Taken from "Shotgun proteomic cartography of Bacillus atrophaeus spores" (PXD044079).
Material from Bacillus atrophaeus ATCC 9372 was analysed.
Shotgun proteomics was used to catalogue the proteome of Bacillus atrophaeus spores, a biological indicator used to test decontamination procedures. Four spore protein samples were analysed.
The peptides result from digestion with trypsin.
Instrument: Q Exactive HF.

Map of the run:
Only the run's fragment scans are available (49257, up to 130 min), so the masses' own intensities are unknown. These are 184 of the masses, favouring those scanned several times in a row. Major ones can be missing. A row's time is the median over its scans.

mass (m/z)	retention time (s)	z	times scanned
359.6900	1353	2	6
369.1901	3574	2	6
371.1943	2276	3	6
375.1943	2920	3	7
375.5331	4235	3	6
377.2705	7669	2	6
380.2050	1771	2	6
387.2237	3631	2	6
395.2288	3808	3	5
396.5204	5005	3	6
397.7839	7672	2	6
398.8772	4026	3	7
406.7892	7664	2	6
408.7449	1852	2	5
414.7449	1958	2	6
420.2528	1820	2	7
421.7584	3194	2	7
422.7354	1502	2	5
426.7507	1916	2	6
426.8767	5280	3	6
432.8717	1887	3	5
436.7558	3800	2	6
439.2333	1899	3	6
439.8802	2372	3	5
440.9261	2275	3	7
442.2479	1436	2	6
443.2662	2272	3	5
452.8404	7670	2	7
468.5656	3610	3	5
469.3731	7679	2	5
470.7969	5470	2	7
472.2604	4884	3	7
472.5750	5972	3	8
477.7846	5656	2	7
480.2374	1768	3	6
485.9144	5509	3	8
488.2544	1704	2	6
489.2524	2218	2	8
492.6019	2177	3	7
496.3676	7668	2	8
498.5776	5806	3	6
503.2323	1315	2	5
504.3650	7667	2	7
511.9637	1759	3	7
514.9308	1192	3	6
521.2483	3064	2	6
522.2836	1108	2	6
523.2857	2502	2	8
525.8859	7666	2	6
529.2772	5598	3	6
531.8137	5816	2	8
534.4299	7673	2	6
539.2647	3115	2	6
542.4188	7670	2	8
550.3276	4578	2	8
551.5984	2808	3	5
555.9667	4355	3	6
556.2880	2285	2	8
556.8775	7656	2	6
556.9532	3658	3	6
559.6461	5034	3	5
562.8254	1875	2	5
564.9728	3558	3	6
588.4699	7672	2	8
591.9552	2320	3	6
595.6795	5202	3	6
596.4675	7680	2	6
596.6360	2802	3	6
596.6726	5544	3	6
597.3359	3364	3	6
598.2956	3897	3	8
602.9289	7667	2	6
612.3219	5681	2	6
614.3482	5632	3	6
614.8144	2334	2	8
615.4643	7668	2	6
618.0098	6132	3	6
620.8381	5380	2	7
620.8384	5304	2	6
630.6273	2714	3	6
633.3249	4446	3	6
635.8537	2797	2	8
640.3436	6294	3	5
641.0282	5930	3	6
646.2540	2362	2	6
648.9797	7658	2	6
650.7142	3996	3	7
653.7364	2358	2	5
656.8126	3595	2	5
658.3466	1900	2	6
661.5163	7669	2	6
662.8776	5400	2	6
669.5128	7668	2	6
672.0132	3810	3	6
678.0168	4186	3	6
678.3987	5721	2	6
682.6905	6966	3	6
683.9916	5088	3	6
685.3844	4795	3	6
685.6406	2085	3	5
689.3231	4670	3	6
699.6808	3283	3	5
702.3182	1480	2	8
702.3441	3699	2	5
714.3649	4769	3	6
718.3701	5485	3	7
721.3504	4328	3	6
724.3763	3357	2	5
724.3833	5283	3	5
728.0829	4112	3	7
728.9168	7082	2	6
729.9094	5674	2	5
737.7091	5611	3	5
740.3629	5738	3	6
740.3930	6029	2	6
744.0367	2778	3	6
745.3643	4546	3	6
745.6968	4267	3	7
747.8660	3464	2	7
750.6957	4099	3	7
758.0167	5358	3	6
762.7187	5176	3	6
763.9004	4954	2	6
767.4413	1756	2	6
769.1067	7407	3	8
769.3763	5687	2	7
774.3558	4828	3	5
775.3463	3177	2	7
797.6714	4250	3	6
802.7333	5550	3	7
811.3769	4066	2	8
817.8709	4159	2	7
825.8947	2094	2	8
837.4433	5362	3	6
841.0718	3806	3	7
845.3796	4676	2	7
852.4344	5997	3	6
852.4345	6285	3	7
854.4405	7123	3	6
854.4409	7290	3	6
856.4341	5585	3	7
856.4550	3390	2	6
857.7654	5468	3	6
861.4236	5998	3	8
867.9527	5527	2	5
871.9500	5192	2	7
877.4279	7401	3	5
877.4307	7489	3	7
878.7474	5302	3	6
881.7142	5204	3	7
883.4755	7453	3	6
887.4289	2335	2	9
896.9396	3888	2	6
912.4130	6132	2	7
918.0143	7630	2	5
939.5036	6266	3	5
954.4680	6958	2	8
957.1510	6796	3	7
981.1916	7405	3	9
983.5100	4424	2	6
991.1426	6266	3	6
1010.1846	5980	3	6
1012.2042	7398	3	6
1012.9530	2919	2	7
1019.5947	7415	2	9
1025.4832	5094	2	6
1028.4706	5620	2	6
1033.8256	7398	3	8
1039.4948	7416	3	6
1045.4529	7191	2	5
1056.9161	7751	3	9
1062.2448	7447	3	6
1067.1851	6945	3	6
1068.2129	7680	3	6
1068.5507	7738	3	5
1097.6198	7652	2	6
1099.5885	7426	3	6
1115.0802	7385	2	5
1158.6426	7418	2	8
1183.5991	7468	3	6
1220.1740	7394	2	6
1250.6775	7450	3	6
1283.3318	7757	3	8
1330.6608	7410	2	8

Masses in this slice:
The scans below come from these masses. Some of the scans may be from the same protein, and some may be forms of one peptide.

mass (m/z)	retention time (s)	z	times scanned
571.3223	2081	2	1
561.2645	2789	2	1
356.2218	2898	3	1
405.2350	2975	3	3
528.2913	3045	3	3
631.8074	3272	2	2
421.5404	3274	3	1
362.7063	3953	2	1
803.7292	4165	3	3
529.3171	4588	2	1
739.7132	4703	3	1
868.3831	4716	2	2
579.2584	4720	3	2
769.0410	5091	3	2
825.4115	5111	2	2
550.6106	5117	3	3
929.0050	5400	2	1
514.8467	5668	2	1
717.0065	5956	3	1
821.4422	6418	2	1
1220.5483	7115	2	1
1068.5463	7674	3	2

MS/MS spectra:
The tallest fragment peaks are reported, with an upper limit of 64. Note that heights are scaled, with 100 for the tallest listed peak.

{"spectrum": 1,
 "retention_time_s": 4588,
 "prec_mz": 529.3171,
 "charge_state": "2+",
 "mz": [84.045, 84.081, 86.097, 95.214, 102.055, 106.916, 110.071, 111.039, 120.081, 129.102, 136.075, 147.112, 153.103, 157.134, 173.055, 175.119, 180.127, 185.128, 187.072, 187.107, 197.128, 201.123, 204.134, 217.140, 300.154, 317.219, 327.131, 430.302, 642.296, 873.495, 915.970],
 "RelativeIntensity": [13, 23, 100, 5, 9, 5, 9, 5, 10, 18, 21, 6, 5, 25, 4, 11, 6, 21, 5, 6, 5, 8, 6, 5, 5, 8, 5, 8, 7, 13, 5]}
Proposed sequence: LADAGTVLLGK
Confidence in the match: very high, 99%
Lower-ranked matches: none in contention
Annotated peaks: 86.097 (imm L/I) | 157.134 (a2) | 84.081 (imm K-NH3) | 185.128 (b2) | 129.102 (y1-H2O) | 873.495 (y9) | 317.219 (y3) | 430.302 (y4) | 201.123 (internal-TV) | 204.134 (y2) | 187.107 (y2-NH3) | 147.112 (y1) | 300.154 (b3) | 187.072 (internal-AD)

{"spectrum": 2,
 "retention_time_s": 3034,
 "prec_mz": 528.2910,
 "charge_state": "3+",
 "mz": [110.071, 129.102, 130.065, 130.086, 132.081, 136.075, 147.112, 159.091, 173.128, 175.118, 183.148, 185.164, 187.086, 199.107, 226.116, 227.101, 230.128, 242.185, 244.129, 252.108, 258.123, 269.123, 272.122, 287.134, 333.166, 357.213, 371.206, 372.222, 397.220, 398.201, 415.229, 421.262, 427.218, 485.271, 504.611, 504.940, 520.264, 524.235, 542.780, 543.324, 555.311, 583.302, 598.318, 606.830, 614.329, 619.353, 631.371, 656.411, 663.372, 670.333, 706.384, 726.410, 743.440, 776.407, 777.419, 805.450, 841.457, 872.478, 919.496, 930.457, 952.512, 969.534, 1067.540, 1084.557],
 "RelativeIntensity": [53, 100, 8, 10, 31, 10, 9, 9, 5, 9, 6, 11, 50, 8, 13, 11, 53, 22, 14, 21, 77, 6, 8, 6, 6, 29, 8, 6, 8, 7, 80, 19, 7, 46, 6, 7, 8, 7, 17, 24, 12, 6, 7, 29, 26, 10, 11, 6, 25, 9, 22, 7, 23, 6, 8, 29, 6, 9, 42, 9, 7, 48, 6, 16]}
Proposed sequence: AWLKDPESIKPGNK
Confidence in the match: very high, 99%
Lower-ranked matches: none in contention
Annotated peaks: 129.102 (y1-H2O) | 415.229 (y4) | 258.123 (b2) | 230.128 (a2) | 969.534 (y9) | 485.271 (y9^2+) | 357.213 (internal-LKD) | 606.830 (y11^2+) | 614.329 (b5) | 663.372 (y12^2+) | 543.324 (y5) | 743.440 (y7) | 242.185 (internal-LK) | 542.780 (y10^2+) | 1084.557 (y10) | 244.129 (y2-NH3) | 555.311 (internal-PESIK) | 227.101 (internal-PE) | 130.086 (y1-NH3) | 147.112 (y1) | 159.091 (imm W) | 872.478 (y8) | 371.206 (b3) | 199.107 (internal-PE-CO) | 397.220 (y4-H2O) | 726.410 (y7-NH3) | 952.512 (y9-NH3) | 398.201 (y4-NH3) | 427.218 (internal-PESI) | 598.318 (y11-NH3^2+) | 1067.540 (y10-NH3) | 504.611 (y13^3+) | 269.123 (internal-PGN) | 656.411 (y6) | 372.222 (y7^2+)
Looks chimeric with: HNVSPFSIR, charge 2, m/z 528.78; its peaks: 175.118 (y1) | 252.108 (b2) | 619.353 (y5) | 706.384 (y6) | 805.450 (y7) | 919.496 (y8)

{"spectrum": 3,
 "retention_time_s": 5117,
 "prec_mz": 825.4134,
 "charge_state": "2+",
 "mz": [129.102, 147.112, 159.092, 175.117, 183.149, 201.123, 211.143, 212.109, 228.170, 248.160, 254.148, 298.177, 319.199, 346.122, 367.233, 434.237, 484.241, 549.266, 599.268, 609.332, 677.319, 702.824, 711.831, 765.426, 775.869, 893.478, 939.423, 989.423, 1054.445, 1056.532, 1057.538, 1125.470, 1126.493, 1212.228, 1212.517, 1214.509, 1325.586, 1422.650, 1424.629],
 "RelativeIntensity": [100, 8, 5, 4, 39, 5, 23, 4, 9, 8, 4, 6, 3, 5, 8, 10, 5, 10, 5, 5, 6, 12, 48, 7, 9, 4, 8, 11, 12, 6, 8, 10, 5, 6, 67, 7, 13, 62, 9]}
Proposed sequence: VKPLSADDFQDWTK
Confidence in the match: very high, 99%
Lower-ranked matches: none in contention
Annotated peaks: 129.102 (y1-H2O) | 1212.517 (y10) | 1422.650 (y12) | 711.831 (y12^2+) | 211.143 (b2-NH3) | 1325.586 (y11) | 702.824 (y12-H2O^2+) | 1054.445 (y8) | 1125.470 (y9) | 434.237 (y3) | 549.266 (y4) | 228.170 (b2) | 775.869 (y13^2+) | 939.423 (y7) | 248.160 (y2) | 147.112 (y1) | 298.177 (internal-PLS) | 677.319 (y5) | 599.268 (internal-PLSADD) | 484.241 (internal-PLSAD) | 201.123 (internal-LS) | 159.092 (imm W)

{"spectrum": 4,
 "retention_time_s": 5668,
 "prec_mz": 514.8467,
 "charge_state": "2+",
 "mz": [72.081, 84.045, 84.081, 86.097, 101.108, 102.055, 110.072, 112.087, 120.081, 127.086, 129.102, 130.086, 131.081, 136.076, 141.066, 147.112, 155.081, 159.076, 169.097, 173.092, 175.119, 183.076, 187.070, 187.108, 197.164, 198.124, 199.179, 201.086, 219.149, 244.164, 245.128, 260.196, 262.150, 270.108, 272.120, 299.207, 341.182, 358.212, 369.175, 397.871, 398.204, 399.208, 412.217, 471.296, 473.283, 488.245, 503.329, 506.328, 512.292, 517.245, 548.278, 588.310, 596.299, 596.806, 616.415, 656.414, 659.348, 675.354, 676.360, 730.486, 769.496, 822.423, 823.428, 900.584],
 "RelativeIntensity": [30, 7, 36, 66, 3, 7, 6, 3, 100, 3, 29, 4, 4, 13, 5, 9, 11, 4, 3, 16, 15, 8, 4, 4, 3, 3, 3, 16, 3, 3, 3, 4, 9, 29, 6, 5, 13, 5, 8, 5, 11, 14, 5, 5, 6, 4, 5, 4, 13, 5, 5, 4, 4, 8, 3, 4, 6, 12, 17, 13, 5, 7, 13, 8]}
Proposed sequence: KGLPFLLLK
Confidence in the match: very high, 99%
Lower-ranked matches: none in contention
Annotated peaks: 120.081 (imm F) | 86.097 (imm L/I) | 84.081 (imm K-NH3) | 129.102 (y1-H2O) | 730.486 (y6) | 147.112 (y1) | 900.584 (y8) | 471.296 (internal-LPFL) | 358.212 (internal-LPF) | 299.207 (b3) | 769.496 (b7) | 130.086 (y1-NH3) | 260.196 (y2) | 656.414 (b6) | 506.328 (precursor-NH3^2+) | 169.097 (b2-NH3) | 101.108 (a1)
Looks chimeric with: EAFPGDVFYLHSR, charge 3, m/z 513.25; its peaks: 175.119 (y1) | 201.086 (b2) | 262.150 (y2) | 399.208 (y3) | 512.292 (y4) | 675.354 (y5) | 822.423 (y6)

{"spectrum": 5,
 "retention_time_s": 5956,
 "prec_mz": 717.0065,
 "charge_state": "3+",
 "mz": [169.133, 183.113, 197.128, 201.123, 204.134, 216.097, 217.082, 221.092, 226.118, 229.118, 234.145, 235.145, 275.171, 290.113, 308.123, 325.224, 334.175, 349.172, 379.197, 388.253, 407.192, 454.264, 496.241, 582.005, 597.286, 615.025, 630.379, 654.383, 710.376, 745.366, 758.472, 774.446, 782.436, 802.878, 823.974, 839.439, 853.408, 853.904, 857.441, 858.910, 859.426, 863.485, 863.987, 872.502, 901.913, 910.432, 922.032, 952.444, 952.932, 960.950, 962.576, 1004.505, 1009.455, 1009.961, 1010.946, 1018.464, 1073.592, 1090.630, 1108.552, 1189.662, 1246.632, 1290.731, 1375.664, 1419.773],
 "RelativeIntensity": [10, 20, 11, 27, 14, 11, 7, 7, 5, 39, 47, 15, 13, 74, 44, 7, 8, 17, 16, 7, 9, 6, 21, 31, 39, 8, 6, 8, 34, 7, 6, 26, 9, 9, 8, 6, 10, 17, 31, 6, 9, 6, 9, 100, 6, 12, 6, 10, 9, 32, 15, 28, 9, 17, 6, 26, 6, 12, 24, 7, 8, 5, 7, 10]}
Proposed sequence: IDTNTDNENKFFLTFDSK
Confidence in the match: very high, 99%
Lower-ranked matches: none in contention
Annotated peaks: 234.145 (y2) | 597.286 (y5) | 229.118 (b2) | 710.376 (y6) | 960.950 (y16^2+) | 857.441 (y7) | 1004.505 (y8) | 201.123 (a2) | 1018.464 (y17^2+) | 496.241 (y4) | 853.904 (y14^2+ iso1) | 349.172 (y3) | 1009.961 (y17-NH3^2+) | 910.432 (y15^2+) | 216.097 (internal-TN) | 952.444 (y16-NH3^2+) | 853.408 (y14^2+) | 802.878 (y13^2+) | 1009.455 (y17-H2O^2+) | 1246.632 (y10) | 217.082 (internal-DT) | 745.366 (y12^2+) | 901.913 (y15-NH3^2+) | 839.439 (y7-H2O)
Looks chimeric with: GSYVPVKETVQGFKEILAGK, charge 3, m/z 717.40; its peaks: 204.134 (y2) | 275.171 (y3) | 308.123 (b3) | 388.253 (y4) | 407.192 (b4) | 630.379 (y6) | 758.472 (y7) | 1090.630 (y10) | 1419.773 (y13)

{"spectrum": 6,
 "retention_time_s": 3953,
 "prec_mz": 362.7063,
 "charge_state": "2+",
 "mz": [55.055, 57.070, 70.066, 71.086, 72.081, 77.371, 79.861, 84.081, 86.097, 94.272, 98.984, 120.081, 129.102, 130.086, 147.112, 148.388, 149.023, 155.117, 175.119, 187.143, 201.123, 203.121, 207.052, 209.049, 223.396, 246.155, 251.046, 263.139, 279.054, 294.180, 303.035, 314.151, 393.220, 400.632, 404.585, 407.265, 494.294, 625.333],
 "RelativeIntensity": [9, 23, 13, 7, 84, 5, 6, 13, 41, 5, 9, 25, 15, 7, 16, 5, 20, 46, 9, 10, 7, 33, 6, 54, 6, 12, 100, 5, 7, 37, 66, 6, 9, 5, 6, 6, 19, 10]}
Proposed sequence: not identified

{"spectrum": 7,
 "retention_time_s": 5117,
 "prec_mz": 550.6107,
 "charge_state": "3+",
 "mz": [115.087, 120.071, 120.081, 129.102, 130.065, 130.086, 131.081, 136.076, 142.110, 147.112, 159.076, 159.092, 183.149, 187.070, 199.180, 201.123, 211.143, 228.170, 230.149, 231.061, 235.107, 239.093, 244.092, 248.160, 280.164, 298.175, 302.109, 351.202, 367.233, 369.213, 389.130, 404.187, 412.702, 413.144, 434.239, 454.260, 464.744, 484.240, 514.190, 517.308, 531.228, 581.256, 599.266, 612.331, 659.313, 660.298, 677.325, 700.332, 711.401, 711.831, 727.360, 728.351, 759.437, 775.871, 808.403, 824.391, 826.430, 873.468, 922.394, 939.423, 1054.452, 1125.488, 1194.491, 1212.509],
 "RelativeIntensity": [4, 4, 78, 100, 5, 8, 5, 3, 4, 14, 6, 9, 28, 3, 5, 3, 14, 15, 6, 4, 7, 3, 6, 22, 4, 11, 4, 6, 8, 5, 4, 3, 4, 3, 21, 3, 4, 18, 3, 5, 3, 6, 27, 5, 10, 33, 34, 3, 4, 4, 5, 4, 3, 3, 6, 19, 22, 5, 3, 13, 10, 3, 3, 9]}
The same neutral mass as scan 3, at another charge and at about the same time. Recurring here: that scan's y3, y5, y7, y8, y9, y10, y12^2+ and y13^2+.
Proposed sequence: VKPLSADDFQDWTK
Confidence in the match: very high, 99%
Lower-ranked matches: none in contention
Annotated peaks: 129.102 (y1-H2O) | 120.081 (imm F) | 677.325 (y5) | 660.298 (y5-NH3) | 599.266 (internal-PLSADD) | 826.430 (b8) | 248.160 (y2) | 434.239 (y3) | 824.391 (y6) | 484.240 (internal-PLSAD) | 228.170 (b2) | 147.112 (y1) | 211.143 (b2-NH3) | 939.423 (y7) | 298.175 (internal-PLS) | 1054.452 (y8) | 659.313 (y5-H2O) | 159.092 (imm W) | 1212.509 (y10) | 130.086 (y1-NH3) | 244.092 (internal-QD) | 159.076 (internal-SA) | 230.149 (y2-H2O) | 131.081 (internal-SA-CO) | 369.213 (internal-PLSA) | 412.702 (y6^2+) | 711.401 (b7) | 280.164 (internal-PLS-H2O) | 389.130 (internal-SADD) | 231.061 (internal-DD) | 711.831 (y12^2+) | 404.187 (y6-NH3^2+) | 1125.488 (y9) | 187.070 (internal-AD) | 201.123 (internal-LS) | 922.394 (y7-NH3) | 775.871 (y13^2+) | 1194.491 (y10-H2O)

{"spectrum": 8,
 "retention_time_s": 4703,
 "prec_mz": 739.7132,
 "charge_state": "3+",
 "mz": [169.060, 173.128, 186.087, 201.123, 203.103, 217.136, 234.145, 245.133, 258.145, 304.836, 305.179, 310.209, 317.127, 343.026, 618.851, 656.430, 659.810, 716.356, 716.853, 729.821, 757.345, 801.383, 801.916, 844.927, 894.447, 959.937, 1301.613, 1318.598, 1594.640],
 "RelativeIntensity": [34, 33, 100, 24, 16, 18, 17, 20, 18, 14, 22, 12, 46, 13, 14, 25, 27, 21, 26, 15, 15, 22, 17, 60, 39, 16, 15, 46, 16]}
Proposed sequence: GQMLVSGLIGNEDNEQKVASK
Confidence in the match: high, 90%
Lower-ranked matches: none in contention
Annotated peaks: 186.087 (b2) | 844.927 (y16^2+) | 1318.598 (y12) | 317.127 (b3) | 894.447 (y17^2+) | 169.060 (b2-NH3) | 659.810 (y12^2+) | 716.853 (y13^2+ iso1) | 305.179 (y3) | 716.356 (y13^2+) | 245.133 (internal-ML) | 217.136 (internal-ML-CO) | 258.145 (internal-SGL) | 234.145 (y2) | 1301.613 (y12-NH3)

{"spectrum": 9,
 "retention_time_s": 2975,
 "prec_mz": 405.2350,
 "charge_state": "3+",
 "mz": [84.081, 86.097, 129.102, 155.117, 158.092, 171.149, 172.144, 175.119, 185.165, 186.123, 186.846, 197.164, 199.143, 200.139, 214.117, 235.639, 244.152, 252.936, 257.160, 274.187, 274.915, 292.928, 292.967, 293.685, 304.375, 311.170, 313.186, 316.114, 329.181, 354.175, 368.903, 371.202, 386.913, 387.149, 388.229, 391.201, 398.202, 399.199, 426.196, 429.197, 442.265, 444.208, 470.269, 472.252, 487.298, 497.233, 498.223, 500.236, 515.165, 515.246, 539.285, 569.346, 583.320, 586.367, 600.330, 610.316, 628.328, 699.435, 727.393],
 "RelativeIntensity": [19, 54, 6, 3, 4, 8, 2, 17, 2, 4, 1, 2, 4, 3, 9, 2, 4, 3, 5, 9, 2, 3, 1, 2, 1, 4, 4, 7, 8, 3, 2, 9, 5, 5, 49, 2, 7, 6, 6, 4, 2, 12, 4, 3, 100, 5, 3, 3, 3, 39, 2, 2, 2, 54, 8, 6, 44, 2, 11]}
Proposed sequence: KAEDALVVNVR
Confidence in the match: very high, 99%
Lower-ranked matches: none in contention
Annotated peaks: 487.298 (y4) | 586.367 (y5) | 86.097 (imm L/I) | 388.229 (y3) | 628.328 (b6) | 515.246 (b5) | 84.081 (imm K-NH3) | 175.119 (y1) | 444.208 (b4) | 727.393 (b7) | 371.202 (y3-NH3) | 214.117 (internal-VN) | 274.187 (y2) | 171.149 (internal-VV-CO) | 600.330 (a6) | 329.181 (b3) | 316.114 (internal-AED) | 426.196 (b4-H2O) | 610.316 (b6-H2O) | 497.233 (b5-H2O) | 257.160 (y2-NH3) | 387.149 (internal-AEDA) | 199.143 (internal-VV) | 429.197 (internal-EDAL) | 470.269 (y4-NH3) | 186.123 (internal-VN-CO) | 311.170 (b3-H2O) | 244.152 (y4^2+) | 313.186 (internal-VVN) | 158.092 (y1-NH3) | 200.139 (b2) | 498.223 (b5-NH3) | 172.144 (a2) | 235.639 (y4-NH3^2+) | 293.685 (y5^2+)

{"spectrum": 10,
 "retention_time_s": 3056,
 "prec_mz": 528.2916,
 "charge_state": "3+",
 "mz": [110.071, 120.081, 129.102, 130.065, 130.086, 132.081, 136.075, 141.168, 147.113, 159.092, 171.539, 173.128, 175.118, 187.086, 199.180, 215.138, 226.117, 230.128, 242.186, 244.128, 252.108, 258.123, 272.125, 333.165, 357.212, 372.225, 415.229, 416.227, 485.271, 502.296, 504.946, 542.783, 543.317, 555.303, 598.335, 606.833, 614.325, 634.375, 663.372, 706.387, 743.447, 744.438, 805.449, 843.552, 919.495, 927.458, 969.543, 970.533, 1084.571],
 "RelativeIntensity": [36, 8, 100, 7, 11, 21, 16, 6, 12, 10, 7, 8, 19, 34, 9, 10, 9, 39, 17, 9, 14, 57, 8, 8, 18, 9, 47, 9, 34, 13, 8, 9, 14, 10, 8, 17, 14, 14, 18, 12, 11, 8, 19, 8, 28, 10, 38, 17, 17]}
The same precursor as scan 2 and at about the same time. Recurring here: scan 2's y7, y7^2+, y9, y9^2+, y10, y10^2+, y11^2+ and y12^2+.
Proposed sequence: AWLKDPESIKPGNK
Confidence in the match: very high, 99%
Lower-ranked matches: none in contention
Annotated peaks: 129.102 (y1-H2O) | 258.123 (b2) | 415.229 (y4) | 230.128 (a2) | 969.543 (y9) | 485.271 (y9^2+) | 663.372 (y12^2+) | 357.212 (internal-LKD) | 606.833 (y11^2+) | 242.186 (internal-LK) | 1084.571 (y10) | 614.325 (b5) | 543.317 (y5) | 147.113 (y1) | 743.447 (y7) | 130.086 (y1-NH3) | 159.092 (imm W) | 927.458 (b8) | 372.225 (y7^2+) | 542.783 (y10^2+) | 244.128 (y2-NH3)

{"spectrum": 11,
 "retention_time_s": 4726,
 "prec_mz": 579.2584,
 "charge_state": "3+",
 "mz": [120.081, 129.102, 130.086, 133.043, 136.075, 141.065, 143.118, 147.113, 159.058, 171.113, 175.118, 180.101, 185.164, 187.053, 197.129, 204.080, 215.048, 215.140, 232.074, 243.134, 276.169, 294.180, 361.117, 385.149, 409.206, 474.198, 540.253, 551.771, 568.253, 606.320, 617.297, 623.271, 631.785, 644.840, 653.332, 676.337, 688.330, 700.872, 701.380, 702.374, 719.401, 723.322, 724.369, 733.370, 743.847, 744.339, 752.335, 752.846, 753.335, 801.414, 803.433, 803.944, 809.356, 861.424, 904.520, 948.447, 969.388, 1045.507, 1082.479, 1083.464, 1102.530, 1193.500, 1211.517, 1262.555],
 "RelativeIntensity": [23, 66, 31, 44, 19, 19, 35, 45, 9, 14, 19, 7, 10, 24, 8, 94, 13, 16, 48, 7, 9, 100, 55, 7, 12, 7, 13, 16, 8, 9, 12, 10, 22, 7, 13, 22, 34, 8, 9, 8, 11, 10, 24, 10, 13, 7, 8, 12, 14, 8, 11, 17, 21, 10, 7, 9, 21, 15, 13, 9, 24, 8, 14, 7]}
Proposed sequence: C(+57.02)AELC(+57.02)GPSHALMDFK
Confidence in the match: very high, 99%
Lower-ranked matches: none in contention
Annotated peaks: 294.180 (y2) | 204.080 (a2) | 129.102 (y1-H2O) | 361.117 (b3) | 232.074 (b2) | 147.113 (y1) | 133.043 (a1) | 688.330 (y12^2+) | 130.086 (y1-NH3) | 1102.530 (y10) | 724.369 (y6) | 120.081 (imm F) | 631.785 (y11^2+) | 551.771 (y10^2+) | 215.140 (internal-EL-CO) | 1045.507 (y9) | 540.253 (y4) | 653.332 (y5) | 743.847 (y13-H2O^2+) | 409.206 (y3) | 752.846 (y13^2+) | 623.271 (y11-NH3^2+) | 861.424 (y7) | 276.169 (y2-H2O) | 948.447 (y8) | 1262.555 (y11) | 474.198 (b4) | 744.339 (y13-NH3^2+) | 243.134 (internal-EL)

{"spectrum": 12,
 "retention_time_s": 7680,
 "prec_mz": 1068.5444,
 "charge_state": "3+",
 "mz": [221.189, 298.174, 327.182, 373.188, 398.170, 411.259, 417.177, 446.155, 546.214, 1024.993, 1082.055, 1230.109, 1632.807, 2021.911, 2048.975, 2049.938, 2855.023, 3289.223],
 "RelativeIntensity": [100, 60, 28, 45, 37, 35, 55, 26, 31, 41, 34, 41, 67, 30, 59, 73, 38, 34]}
Proposed sequence: unassigned

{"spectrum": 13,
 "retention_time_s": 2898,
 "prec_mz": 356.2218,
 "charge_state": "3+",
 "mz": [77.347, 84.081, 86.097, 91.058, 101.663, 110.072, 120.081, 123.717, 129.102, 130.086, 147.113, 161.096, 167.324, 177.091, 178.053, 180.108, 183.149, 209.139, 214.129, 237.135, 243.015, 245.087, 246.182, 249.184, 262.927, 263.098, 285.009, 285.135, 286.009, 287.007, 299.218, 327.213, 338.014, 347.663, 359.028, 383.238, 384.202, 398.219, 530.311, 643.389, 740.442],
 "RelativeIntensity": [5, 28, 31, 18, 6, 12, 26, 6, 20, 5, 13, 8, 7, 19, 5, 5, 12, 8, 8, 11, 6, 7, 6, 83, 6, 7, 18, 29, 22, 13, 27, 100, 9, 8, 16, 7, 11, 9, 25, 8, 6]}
Proposed sequence: RGIPIFHVK
Confidence in the match: very high, 99%
Lower-ranked matches: none in contention
Annotated peaks: 327.213 (b3) | 86.097 (imm L/I) | 285.135 (internal-FH) | 84.081 (imm K-NH3) | 299.218 (a3) | 120.081 (imm F) | 530.311 (y4) | 129.102 (y1-H2O) | 147.113 (y1) | 110.072 (imm H) | 384.202 (internal-FHV) | 237.135 (internal-HV) | 398.219 (internal-IFH) | 214.129 (b2) | 209.139 (internal-HV-CO) | 643.389 (y5) | 383.238 (y3) | 246.182 (y2) | 740.442 (y6) | 130.086 (y1-NH3)

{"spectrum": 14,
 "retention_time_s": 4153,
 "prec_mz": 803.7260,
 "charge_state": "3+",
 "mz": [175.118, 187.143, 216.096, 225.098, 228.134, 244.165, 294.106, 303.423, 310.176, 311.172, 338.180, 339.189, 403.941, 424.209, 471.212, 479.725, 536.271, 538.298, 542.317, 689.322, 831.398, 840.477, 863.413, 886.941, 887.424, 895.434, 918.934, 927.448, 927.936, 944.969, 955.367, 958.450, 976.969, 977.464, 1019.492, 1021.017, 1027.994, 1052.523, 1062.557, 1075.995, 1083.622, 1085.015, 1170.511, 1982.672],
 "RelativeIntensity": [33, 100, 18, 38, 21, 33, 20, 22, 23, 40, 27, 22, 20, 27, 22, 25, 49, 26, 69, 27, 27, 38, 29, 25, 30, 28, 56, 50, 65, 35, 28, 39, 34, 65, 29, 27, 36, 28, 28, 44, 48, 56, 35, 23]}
Proposed sequence: unidentified

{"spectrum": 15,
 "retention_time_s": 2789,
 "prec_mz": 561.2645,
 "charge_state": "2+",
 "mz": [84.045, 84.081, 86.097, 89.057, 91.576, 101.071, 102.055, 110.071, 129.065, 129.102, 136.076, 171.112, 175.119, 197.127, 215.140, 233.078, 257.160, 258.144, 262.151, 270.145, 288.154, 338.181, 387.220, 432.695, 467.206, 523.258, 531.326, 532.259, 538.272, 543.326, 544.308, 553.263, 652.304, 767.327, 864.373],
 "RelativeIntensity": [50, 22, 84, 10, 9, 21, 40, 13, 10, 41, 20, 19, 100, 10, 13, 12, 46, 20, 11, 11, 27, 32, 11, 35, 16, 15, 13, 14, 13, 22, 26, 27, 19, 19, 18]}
Proposed sequence: LGSPDESNFR
Confidence in the match: very high, 99%
Lower-ranked matches: none in contention
Annotated peaks: 175.119 (y1) | 86.097 (imm L/I) | 84.045 (imm E-H2O) | 102.055 (imm E) | 432.695 (y7^2+) | 258.144 (b3) | 171.112 (b2) | 767.327 (y6) | 652.304 (y5) | 864.373 (y7) | 467.206 (y8-H2O^2+) | 523.258 (y4)

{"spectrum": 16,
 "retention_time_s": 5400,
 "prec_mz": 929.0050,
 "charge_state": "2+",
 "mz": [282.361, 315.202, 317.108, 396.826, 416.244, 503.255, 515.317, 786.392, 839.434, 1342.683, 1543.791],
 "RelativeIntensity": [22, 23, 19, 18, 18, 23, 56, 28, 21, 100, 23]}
Proposed sequence: SKVTVPLETSFTVYTGK
Confidence in the match: low, 60%
Lower-ranked matches: none in contention
Annotated peaks: 1342.683 (y12) | 515.317 (b5) | 315.202 (b3) | 416.244 (b4)

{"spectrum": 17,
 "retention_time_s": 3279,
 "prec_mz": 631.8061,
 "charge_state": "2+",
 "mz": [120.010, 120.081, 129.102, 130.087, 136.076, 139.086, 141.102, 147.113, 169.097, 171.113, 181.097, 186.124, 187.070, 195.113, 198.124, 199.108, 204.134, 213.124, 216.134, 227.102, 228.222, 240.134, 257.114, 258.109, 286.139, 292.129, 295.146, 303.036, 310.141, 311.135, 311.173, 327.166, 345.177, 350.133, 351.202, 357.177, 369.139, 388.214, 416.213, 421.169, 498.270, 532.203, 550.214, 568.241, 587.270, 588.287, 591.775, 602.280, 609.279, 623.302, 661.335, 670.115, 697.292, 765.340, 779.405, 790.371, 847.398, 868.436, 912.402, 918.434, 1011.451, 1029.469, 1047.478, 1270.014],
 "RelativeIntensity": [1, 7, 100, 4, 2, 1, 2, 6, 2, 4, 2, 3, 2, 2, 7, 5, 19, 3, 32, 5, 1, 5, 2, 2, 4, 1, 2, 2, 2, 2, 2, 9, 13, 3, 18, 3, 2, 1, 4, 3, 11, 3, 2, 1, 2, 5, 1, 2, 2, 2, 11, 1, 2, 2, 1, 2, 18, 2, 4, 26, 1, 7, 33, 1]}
Proposed sequence: SKEAGEYFFGK
Confidence in the match: very high, 99%
Lower-ranked matches: none in contention
Annotated peaks: 129.102 (y1-H2O) | 1047.478 (y9) | 216.134 (b2) | 918.434 (y8) | 204.134 (y2) | 351.202 (y3) | 847.398 (y7) | 345.177 (b3) | 498.270 (y4) | 661.335 (y5) | 327.166 (b3-H2O) | 1029.469 (y9-H2O) | 198.124 (b2-H2O) | 120.081 (imm F) | 147.113 (y1) | 588.287 (y10^2+) | 199.108 (b2-NH3) | 416.213 (b4) | 130.087 (y1-NH3) | 912.402 (b8) | 350.133 (internal-GEY) | 421.169 (internal-AGEY) | 186.124 (y2-H2O) | 602.280 (b6) | 765.340 (b7) | 790.371 (y6) | 136.076 (imm Y) | 295.146 (internal-FF) | 187.070 (internal-GE) | 258.109 (internal-EAG)

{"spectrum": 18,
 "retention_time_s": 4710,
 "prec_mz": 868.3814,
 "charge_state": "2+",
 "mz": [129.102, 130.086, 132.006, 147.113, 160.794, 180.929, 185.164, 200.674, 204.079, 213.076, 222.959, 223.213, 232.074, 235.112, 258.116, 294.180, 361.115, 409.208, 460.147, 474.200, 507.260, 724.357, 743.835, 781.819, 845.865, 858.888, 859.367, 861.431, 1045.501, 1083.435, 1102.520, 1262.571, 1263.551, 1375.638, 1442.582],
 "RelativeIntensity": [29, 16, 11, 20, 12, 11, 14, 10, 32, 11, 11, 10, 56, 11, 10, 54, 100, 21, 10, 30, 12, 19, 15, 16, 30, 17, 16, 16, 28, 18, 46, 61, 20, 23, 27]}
The same neutral mass as scan 11, at another charge and at about the same time. Shared peaks include that scan's y1, y2, y3, y6, y7, y9, y10 and y11.
Proposed sequence: C(+57.02)AELC(+57.02)GPSHALMDFK
Confidence in the match: very high, 99%
Lower-ranked matches: none in contention
Annotated peaks: 361.115 (b3) | 1262.571 (y11) | 232.074 (b2) | 294.180 (y2) | 1102.520 (y10) | 204.079 (a2) | 474.200 (b4) | 129.102 (y1-H2O) | 1045.501 (y9) | 1442.582 (b13) | 1375.638 (y12) | 409.208 (y3) | 147.113 (y1) | 724.357 (y6) | 1083.435 (b10) | 859.367 (precursor-H2O^2+) | 130.086 (y1-NH3) | 861.431 (y7) | 743.835 (y13-H2O^2+)

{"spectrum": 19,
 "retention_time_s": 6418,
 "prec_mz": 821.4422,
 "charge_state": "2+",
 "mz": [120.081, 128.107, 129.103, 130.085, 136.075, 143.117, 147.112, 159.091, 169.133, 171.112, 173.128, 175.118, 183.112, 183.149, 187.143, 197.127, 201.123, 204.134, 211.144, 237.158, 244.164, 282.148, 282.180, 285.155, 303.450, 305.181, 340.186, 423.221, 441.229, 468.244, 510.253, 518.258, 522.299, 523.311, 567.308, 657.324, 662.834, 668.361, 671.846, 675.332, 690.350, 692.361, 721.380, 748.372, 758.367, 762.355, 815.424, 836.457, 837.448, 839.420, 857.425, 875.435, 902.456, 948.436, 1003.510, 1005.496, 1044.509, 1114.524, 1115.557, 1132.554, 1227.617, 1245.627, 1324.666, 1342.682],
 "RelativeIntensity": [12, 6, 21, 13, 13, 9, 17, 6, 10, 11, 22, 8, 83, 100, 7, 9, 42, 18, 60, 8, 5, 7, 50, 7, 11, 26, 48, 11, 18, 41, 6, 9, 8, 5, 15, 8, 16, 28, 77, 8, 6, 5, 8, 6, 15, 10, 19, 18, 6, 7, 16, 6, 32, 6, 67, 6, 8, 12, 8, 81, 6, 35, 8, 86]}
Proposed sequence: VTVPLETSFTVYTGK
Confidence in the match: very high, 99%
Lower-ranked matches: none in contention
Annotated peaks: 183.149 (internal-PL-CO) | 1342.682 (y12) | 183.112 (b2-H2O) | 1132.554 (y10) | 671.846 (y12^2+) | 1003.510 (y9) | 211.144 (internal-PL) | 282.180 (b3-H2O) | 340.186 (internal-PLE) | 201.123 (b2) | 468.244 (y4) | 1245.627 (y11) | 902.456 (y8) | 668.361 (y6) | 305.181 (y3) | 173.128 (a2) | 129.103 (y1-H2O) | 815.424 (y7) | 204.134 (y2) | 147.112 (y1) | 662.834 (y12-H2O^2+) | 567.308 (y5) | 136.075 (imm Y) | 130.085 (y1-NH3) | 1114.524 (y10-H2O) | 120.081 (imm F) | 169.133 (internal-VP-CO) | 197.127 (internal-VP) | 675.332 (internal-PLETSF) | 721.380 (y13^2+) | 1324.666 (y12-H2O) | 1227.617 (y11-H2O)

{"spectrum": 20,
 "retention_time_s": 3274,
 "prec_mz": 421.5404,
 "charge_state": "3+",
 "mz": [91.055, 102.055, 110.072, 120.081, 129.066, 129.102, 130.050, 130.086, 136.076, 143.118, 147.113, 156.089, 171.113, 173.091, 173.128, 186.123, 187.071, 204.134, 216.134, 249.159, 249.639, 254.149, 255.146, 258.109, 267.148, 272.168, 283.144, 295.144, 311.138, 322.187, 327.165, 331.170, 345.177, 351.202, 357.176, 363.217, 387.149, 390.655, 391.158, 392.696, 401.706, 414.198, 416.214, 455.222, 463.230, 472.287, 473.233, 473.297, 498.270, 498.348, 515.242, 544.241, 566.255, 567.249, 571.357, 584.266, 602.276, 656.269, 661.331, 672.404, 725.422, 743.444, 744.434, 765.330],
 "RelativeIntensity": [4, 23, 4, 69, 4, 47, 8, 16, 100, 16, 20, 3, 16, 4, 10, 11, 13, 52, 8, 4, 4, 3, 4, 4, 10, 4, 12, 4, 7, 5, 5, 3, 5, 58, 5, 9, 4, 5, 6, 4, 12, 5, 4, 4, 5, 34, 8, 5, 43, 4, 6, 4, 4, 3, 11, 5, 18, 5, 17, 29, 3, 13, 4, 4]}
The same neutral mass as scan 17, in a different charge state and at about the same time. Recurring here: scan 17's b3, b4, b6, y1, y2, y3, y4 and y5.
Proposed sequence: SKEAGEYFFGK
Confidence in the match: very high, 99%
Lower-ranked matches: none in contention
Annotated peaks: 136.076 (imm Y) | 120.081 (imm F) | 351.202 (y3) | 204.134 (y2) | 129.102 (y1-H2O) | 498.270 (y4) | 102.055 (imm E) | 147.113 (y1) | 602.276 (b6) | 661.331 (y5) | 130.086 (y1-NH3) | 187.071 (internal-GE) | 283.144 (internal-YF-CO) | 186.123 (y2-H2O) | 267.148 (internal-FF-CO) | 473.233 (b5) | 216.134 (b2) | 311.138 (internal-YF) | 584.266 (b6-H2O) | 327.165 (b3-H2O) | 345.177 (b3) | 295.144 (internal-FF) | 258.109 (internal-EAG) | 173.091 (b3^2+) | 129.066 (internal-AG) | 387.149 (internal-EAGE) | 249.639 (y4^2+) | 416.214 (b4) | 455.222 (b5-H2O) | 331.170 (y5^2+)

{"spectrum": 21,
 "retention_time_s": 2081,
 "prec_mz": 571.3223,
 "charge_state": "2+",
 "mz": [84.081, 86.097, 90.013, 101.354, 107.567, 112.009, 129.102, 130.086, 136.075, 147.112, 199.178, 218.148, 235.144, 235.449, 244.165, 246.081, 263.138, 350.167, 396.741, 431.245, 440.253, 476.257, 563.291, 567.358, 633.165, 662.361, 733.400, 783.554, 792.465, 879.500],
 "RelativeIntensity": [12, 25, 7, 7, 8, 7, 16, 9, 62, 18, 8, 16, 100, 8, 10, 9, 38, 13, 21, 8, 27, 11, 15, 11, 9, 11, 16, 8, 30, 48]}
Proposed sequence: YVSPQHIVAK
Confidence in the match: very high, 99%
Lower-ranked matches: none in contention
Annotated peaks: 235.144 (a2) | 136.075 (imm Y) | 879.500 (y8) | 263.138 (b2) | 792.465 (y7) | 440.253 (y8^2+) | 86.097 (imm L/I) | 396.741 (y7^2+) | 147.112 (y1) | 129.102 (y1-H2O) | 218.148 (y2) | 350.167 (b3) | 84.081 (imm K-NH3) | 567.358 (y5) | 476.257 (internal-PQHI) | 130.086 (y1-NH3) | 431.245 (y8-H2O^2+)

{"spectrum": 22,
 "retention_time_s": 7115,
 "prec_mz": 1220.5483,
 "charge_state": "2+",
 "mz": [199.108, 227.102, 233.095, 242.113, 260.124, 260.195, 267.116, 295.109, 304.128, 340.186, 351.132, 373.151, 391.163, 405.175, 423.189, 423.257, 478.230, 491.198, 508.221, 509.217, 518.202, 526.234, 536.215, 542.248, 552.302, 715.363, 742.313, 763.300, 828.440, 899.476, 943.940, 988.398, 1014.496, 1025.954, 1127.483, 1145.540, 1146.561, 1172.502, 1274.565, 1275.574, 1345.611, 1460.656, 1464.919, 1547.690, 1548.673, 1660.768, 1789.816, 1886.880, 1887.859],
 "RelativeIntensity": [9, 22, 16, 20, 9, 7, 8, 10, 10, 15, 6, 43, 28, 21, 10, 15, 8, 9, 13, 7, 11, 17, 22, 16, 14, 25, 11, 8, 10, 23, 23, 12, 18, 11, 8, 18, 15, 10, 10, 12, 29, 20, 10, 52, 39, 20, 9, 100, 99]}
Proposed sequence: MTGTYPELSDAEMDALYEYLK
Confidence in the match: very high, 99%
Lower-ranked matches: none in contention
Annotated peaks: 1886.880 (y16) | 1547.690 (y13) | 373.151 (b4-H2O) | 1345.611 (y11) | 391.163 (b4) | 715.363 (y5) | 899.476 (y7) | 943.940 (y16^2+) | 536.215 (b5-H2O) | 227.102 (internal-PE) | 242.113 (internal-TGT-H2O) | 1460.656 (y12) | 1660.768 (y14) | 1145.540 (y9) | 1014.496 (y8) | 233.095 (b2) | 423.257 (y3) | 340.186 (internal-PEL) | 552.302 (y4) | 828.440 (y6) | 423.189 (internal-TGTY) | 260.124 (internal-TGT) | 199.108 (internal-PE-CO) | 1789.816 (y15) | 260.195 (y2)

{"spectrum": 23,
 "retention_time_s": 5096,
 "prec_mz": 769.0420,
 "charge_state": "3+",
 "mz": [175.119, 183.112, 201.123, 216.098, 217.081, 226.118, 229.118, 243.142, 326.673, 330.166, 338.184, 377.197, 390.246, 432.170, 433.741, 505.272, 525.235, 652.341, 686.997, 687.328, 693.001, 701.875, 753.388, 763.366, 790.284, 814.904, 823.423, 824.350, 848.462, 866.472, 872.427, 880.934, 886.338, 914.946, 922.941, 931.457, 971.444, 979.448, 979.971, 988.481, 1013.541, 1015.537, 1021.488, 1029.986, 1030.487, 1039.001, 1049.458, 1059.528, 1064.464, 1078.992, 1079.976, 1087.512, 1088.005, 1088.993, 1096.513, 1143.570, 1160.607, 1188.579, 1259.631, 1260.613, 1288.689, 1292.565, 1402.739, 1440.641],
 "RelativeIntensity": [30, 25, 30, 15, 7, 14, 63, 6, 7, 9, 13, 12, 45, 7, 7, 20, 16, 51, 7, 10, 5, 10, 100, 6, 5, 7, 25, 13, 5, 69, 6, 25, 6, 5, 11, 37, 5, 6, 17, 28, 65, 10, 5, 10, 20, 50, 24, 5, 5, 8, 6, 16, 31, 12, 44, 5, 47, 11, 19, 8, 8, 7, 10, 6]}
Against scan 5, the neutral mass is about 156.11 Da heavier. Recurring here: that scan's b2. Shifted by that mass: scan 5's y2 to 390.246 (y3 here), y3 to 505.272 (y4 here), y4 to 652.341 (y5 here), y5 to 753.388 (y6 here), y6 to 866.472 (y7 here).
Proposed sequence: IDTNTDNENKFFLTFDSKR
Confidence in the match: very high, 99%
Lower-ranked matches: none in contention
Annotated peaks: 753.388 (y6) | 866.472 (y7) | 1013.541 (y8) | 229.118 (b2) | 652.341 (y5) | 1039.001 (y17^2+) | 1160.607 (y9) | 390.246 (y3) | 1096.513 (y18^2+) | 931.457 (y15^2+) | 1088.005 (y18-NH3^2+) | 201.123 (a2) | 175.119 (y1) | 988.481 (y16^2+) | 880.934 (y14^2+) | 823.423 (y13^2+) | 505.272 (y4) | 1030.487 (y17-NH3^2+) | 979.971 (y16-NH3^2+) | 1087.512 (y18-H2O^2+) | 216.098 (internal-TN) | 377.197 (y6^2+) | 922.941 (y15-NH3^2+) | 1402.739 (y11) | 701.875 (y11^2+) | 1029.986 (y17-H2O^2+) | 330.166 (b3) | 433.741 (y7^2+) | 1292.565 (b11) | 217.081 (internal-DT) | 432.170 (internal-DTNT) | 814.904 (y13-NH3^2+) | 326.673 (y5^2+) | 243.142 (internal-NK) | 886.338 (b8-NH3) | 872.427 (y14-NH3^2+) | 763.366 (precursor-NH3^3+) | 1143.570 (y9-NH3) | 693.001 (y17^3+) | 848.462 (y7-H2O)

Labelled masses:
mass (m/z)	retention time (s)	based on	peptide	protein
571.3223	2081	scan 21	YVSPQHIVAK	Sporulation protein (A0ABM5LZ49)
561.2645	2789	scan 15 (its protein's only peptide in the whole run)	LGSPDESNFR	PD40 domain-containing protein (A0ABM5LTD2) (rests on one peptide)
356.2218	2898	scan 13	RGIPIFHVK	Sporulation protein (A0ABM5LZ49)
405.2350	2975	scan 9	KAEDALVVNVR	Cytochrome c oxidase subunit 2 (A0ABM5LVZ4)
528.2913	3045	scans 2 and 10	AWLKDPESIKPGNK	Cytochrome c oxidase subunit 2 (A0ABM5LVZ4)
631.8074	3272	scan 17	SKEAGEYFFGK	Cytochrome c oxidase subunit 2 (A0ABM5LVZ4)
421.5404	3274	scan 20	SKEAGEYFFGK	Cytochrome c oxidase subunit 2 (A0ABM5LVZ4)
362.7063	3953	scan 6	unknown	-
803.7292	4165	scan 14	unknown	-
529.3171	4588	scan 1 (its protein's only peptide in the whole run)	LADAGTVLLGK	Glutamyl-tRNA(Gln) amidotransferase subunit A (A0ABM5LZR8) (rests on one peptide)
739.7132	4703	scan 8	GQMLVSGLIGNEDNEQKVASK	Sporulation protein (A0ABM5LZ49)
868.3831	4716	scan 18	C(+57.02)AELC(+57.02)GPSHALMDFK	Cytochrome c oxidase subunit 2 (A0ABM5LVZ4)
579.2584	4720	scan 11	C(+57.02)AELC(+57.02)GPSHALMDFK	Cytochrome c oxidase subunit 2 (A0ABM5LVZ4)
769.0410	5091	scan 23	IDTNTDNENKFFLTFDSKR	Cytochrome c oxidase subunit 2 (A0ABM5LVZ4)
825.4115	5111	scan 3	VKPLSADDFQDWTK	Cytochrome c oxidase subunit 2 (A0ABM5LVZ4)
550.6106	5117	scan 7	VKPLSADDFQDWTK	Cytochrome c oxidase subunit 2 (A0ABM5LVZ4)
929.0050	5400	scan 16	SKVTVPLETSFTVYTGK (uncertain)	Sporulation protein (A0ABM5LZ49), if the peptide is right
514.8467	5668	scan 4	KGLPFLLLK	Sporulation protein (A0ABM5LZ49)
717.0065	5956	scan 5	IDTNTDNENKFFLTFDSK	Cytochrome c oxidase subunit 2 (A0ABM5LVZ4)
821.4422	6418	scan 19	VTVPLETSFTVYTGK	Sporulation protein (A0ABM5LZ49)
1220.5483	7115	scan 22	MTGTYPELSDAEMDALYEYLK	Cytochrome c oxidase subunit 2 (A0ABM5LVZ4)
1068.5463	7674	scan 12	unknown	-

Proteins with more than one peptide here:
- Scans 2, 3, 5, 7, 9, 10, 11, 17, 18, 20, 22 and 23: 8 peptides of Cytochrome c oxidase subunit 2 (BATR1942_05220, A0ABM5LVZ4). These scans cover residues 126-136, 187-245 and 315-349 of its 356 residues.
- Scans 4, 8, 13, 19 and 21: 5 peptides of Sporulation protein (BATR1942_10985, A0ABM5LZ49). These scans cover residues 32-40, 75-83, 186-195, 221-241 and 254-268 of its 396 residues. Scan 16 may belong here too.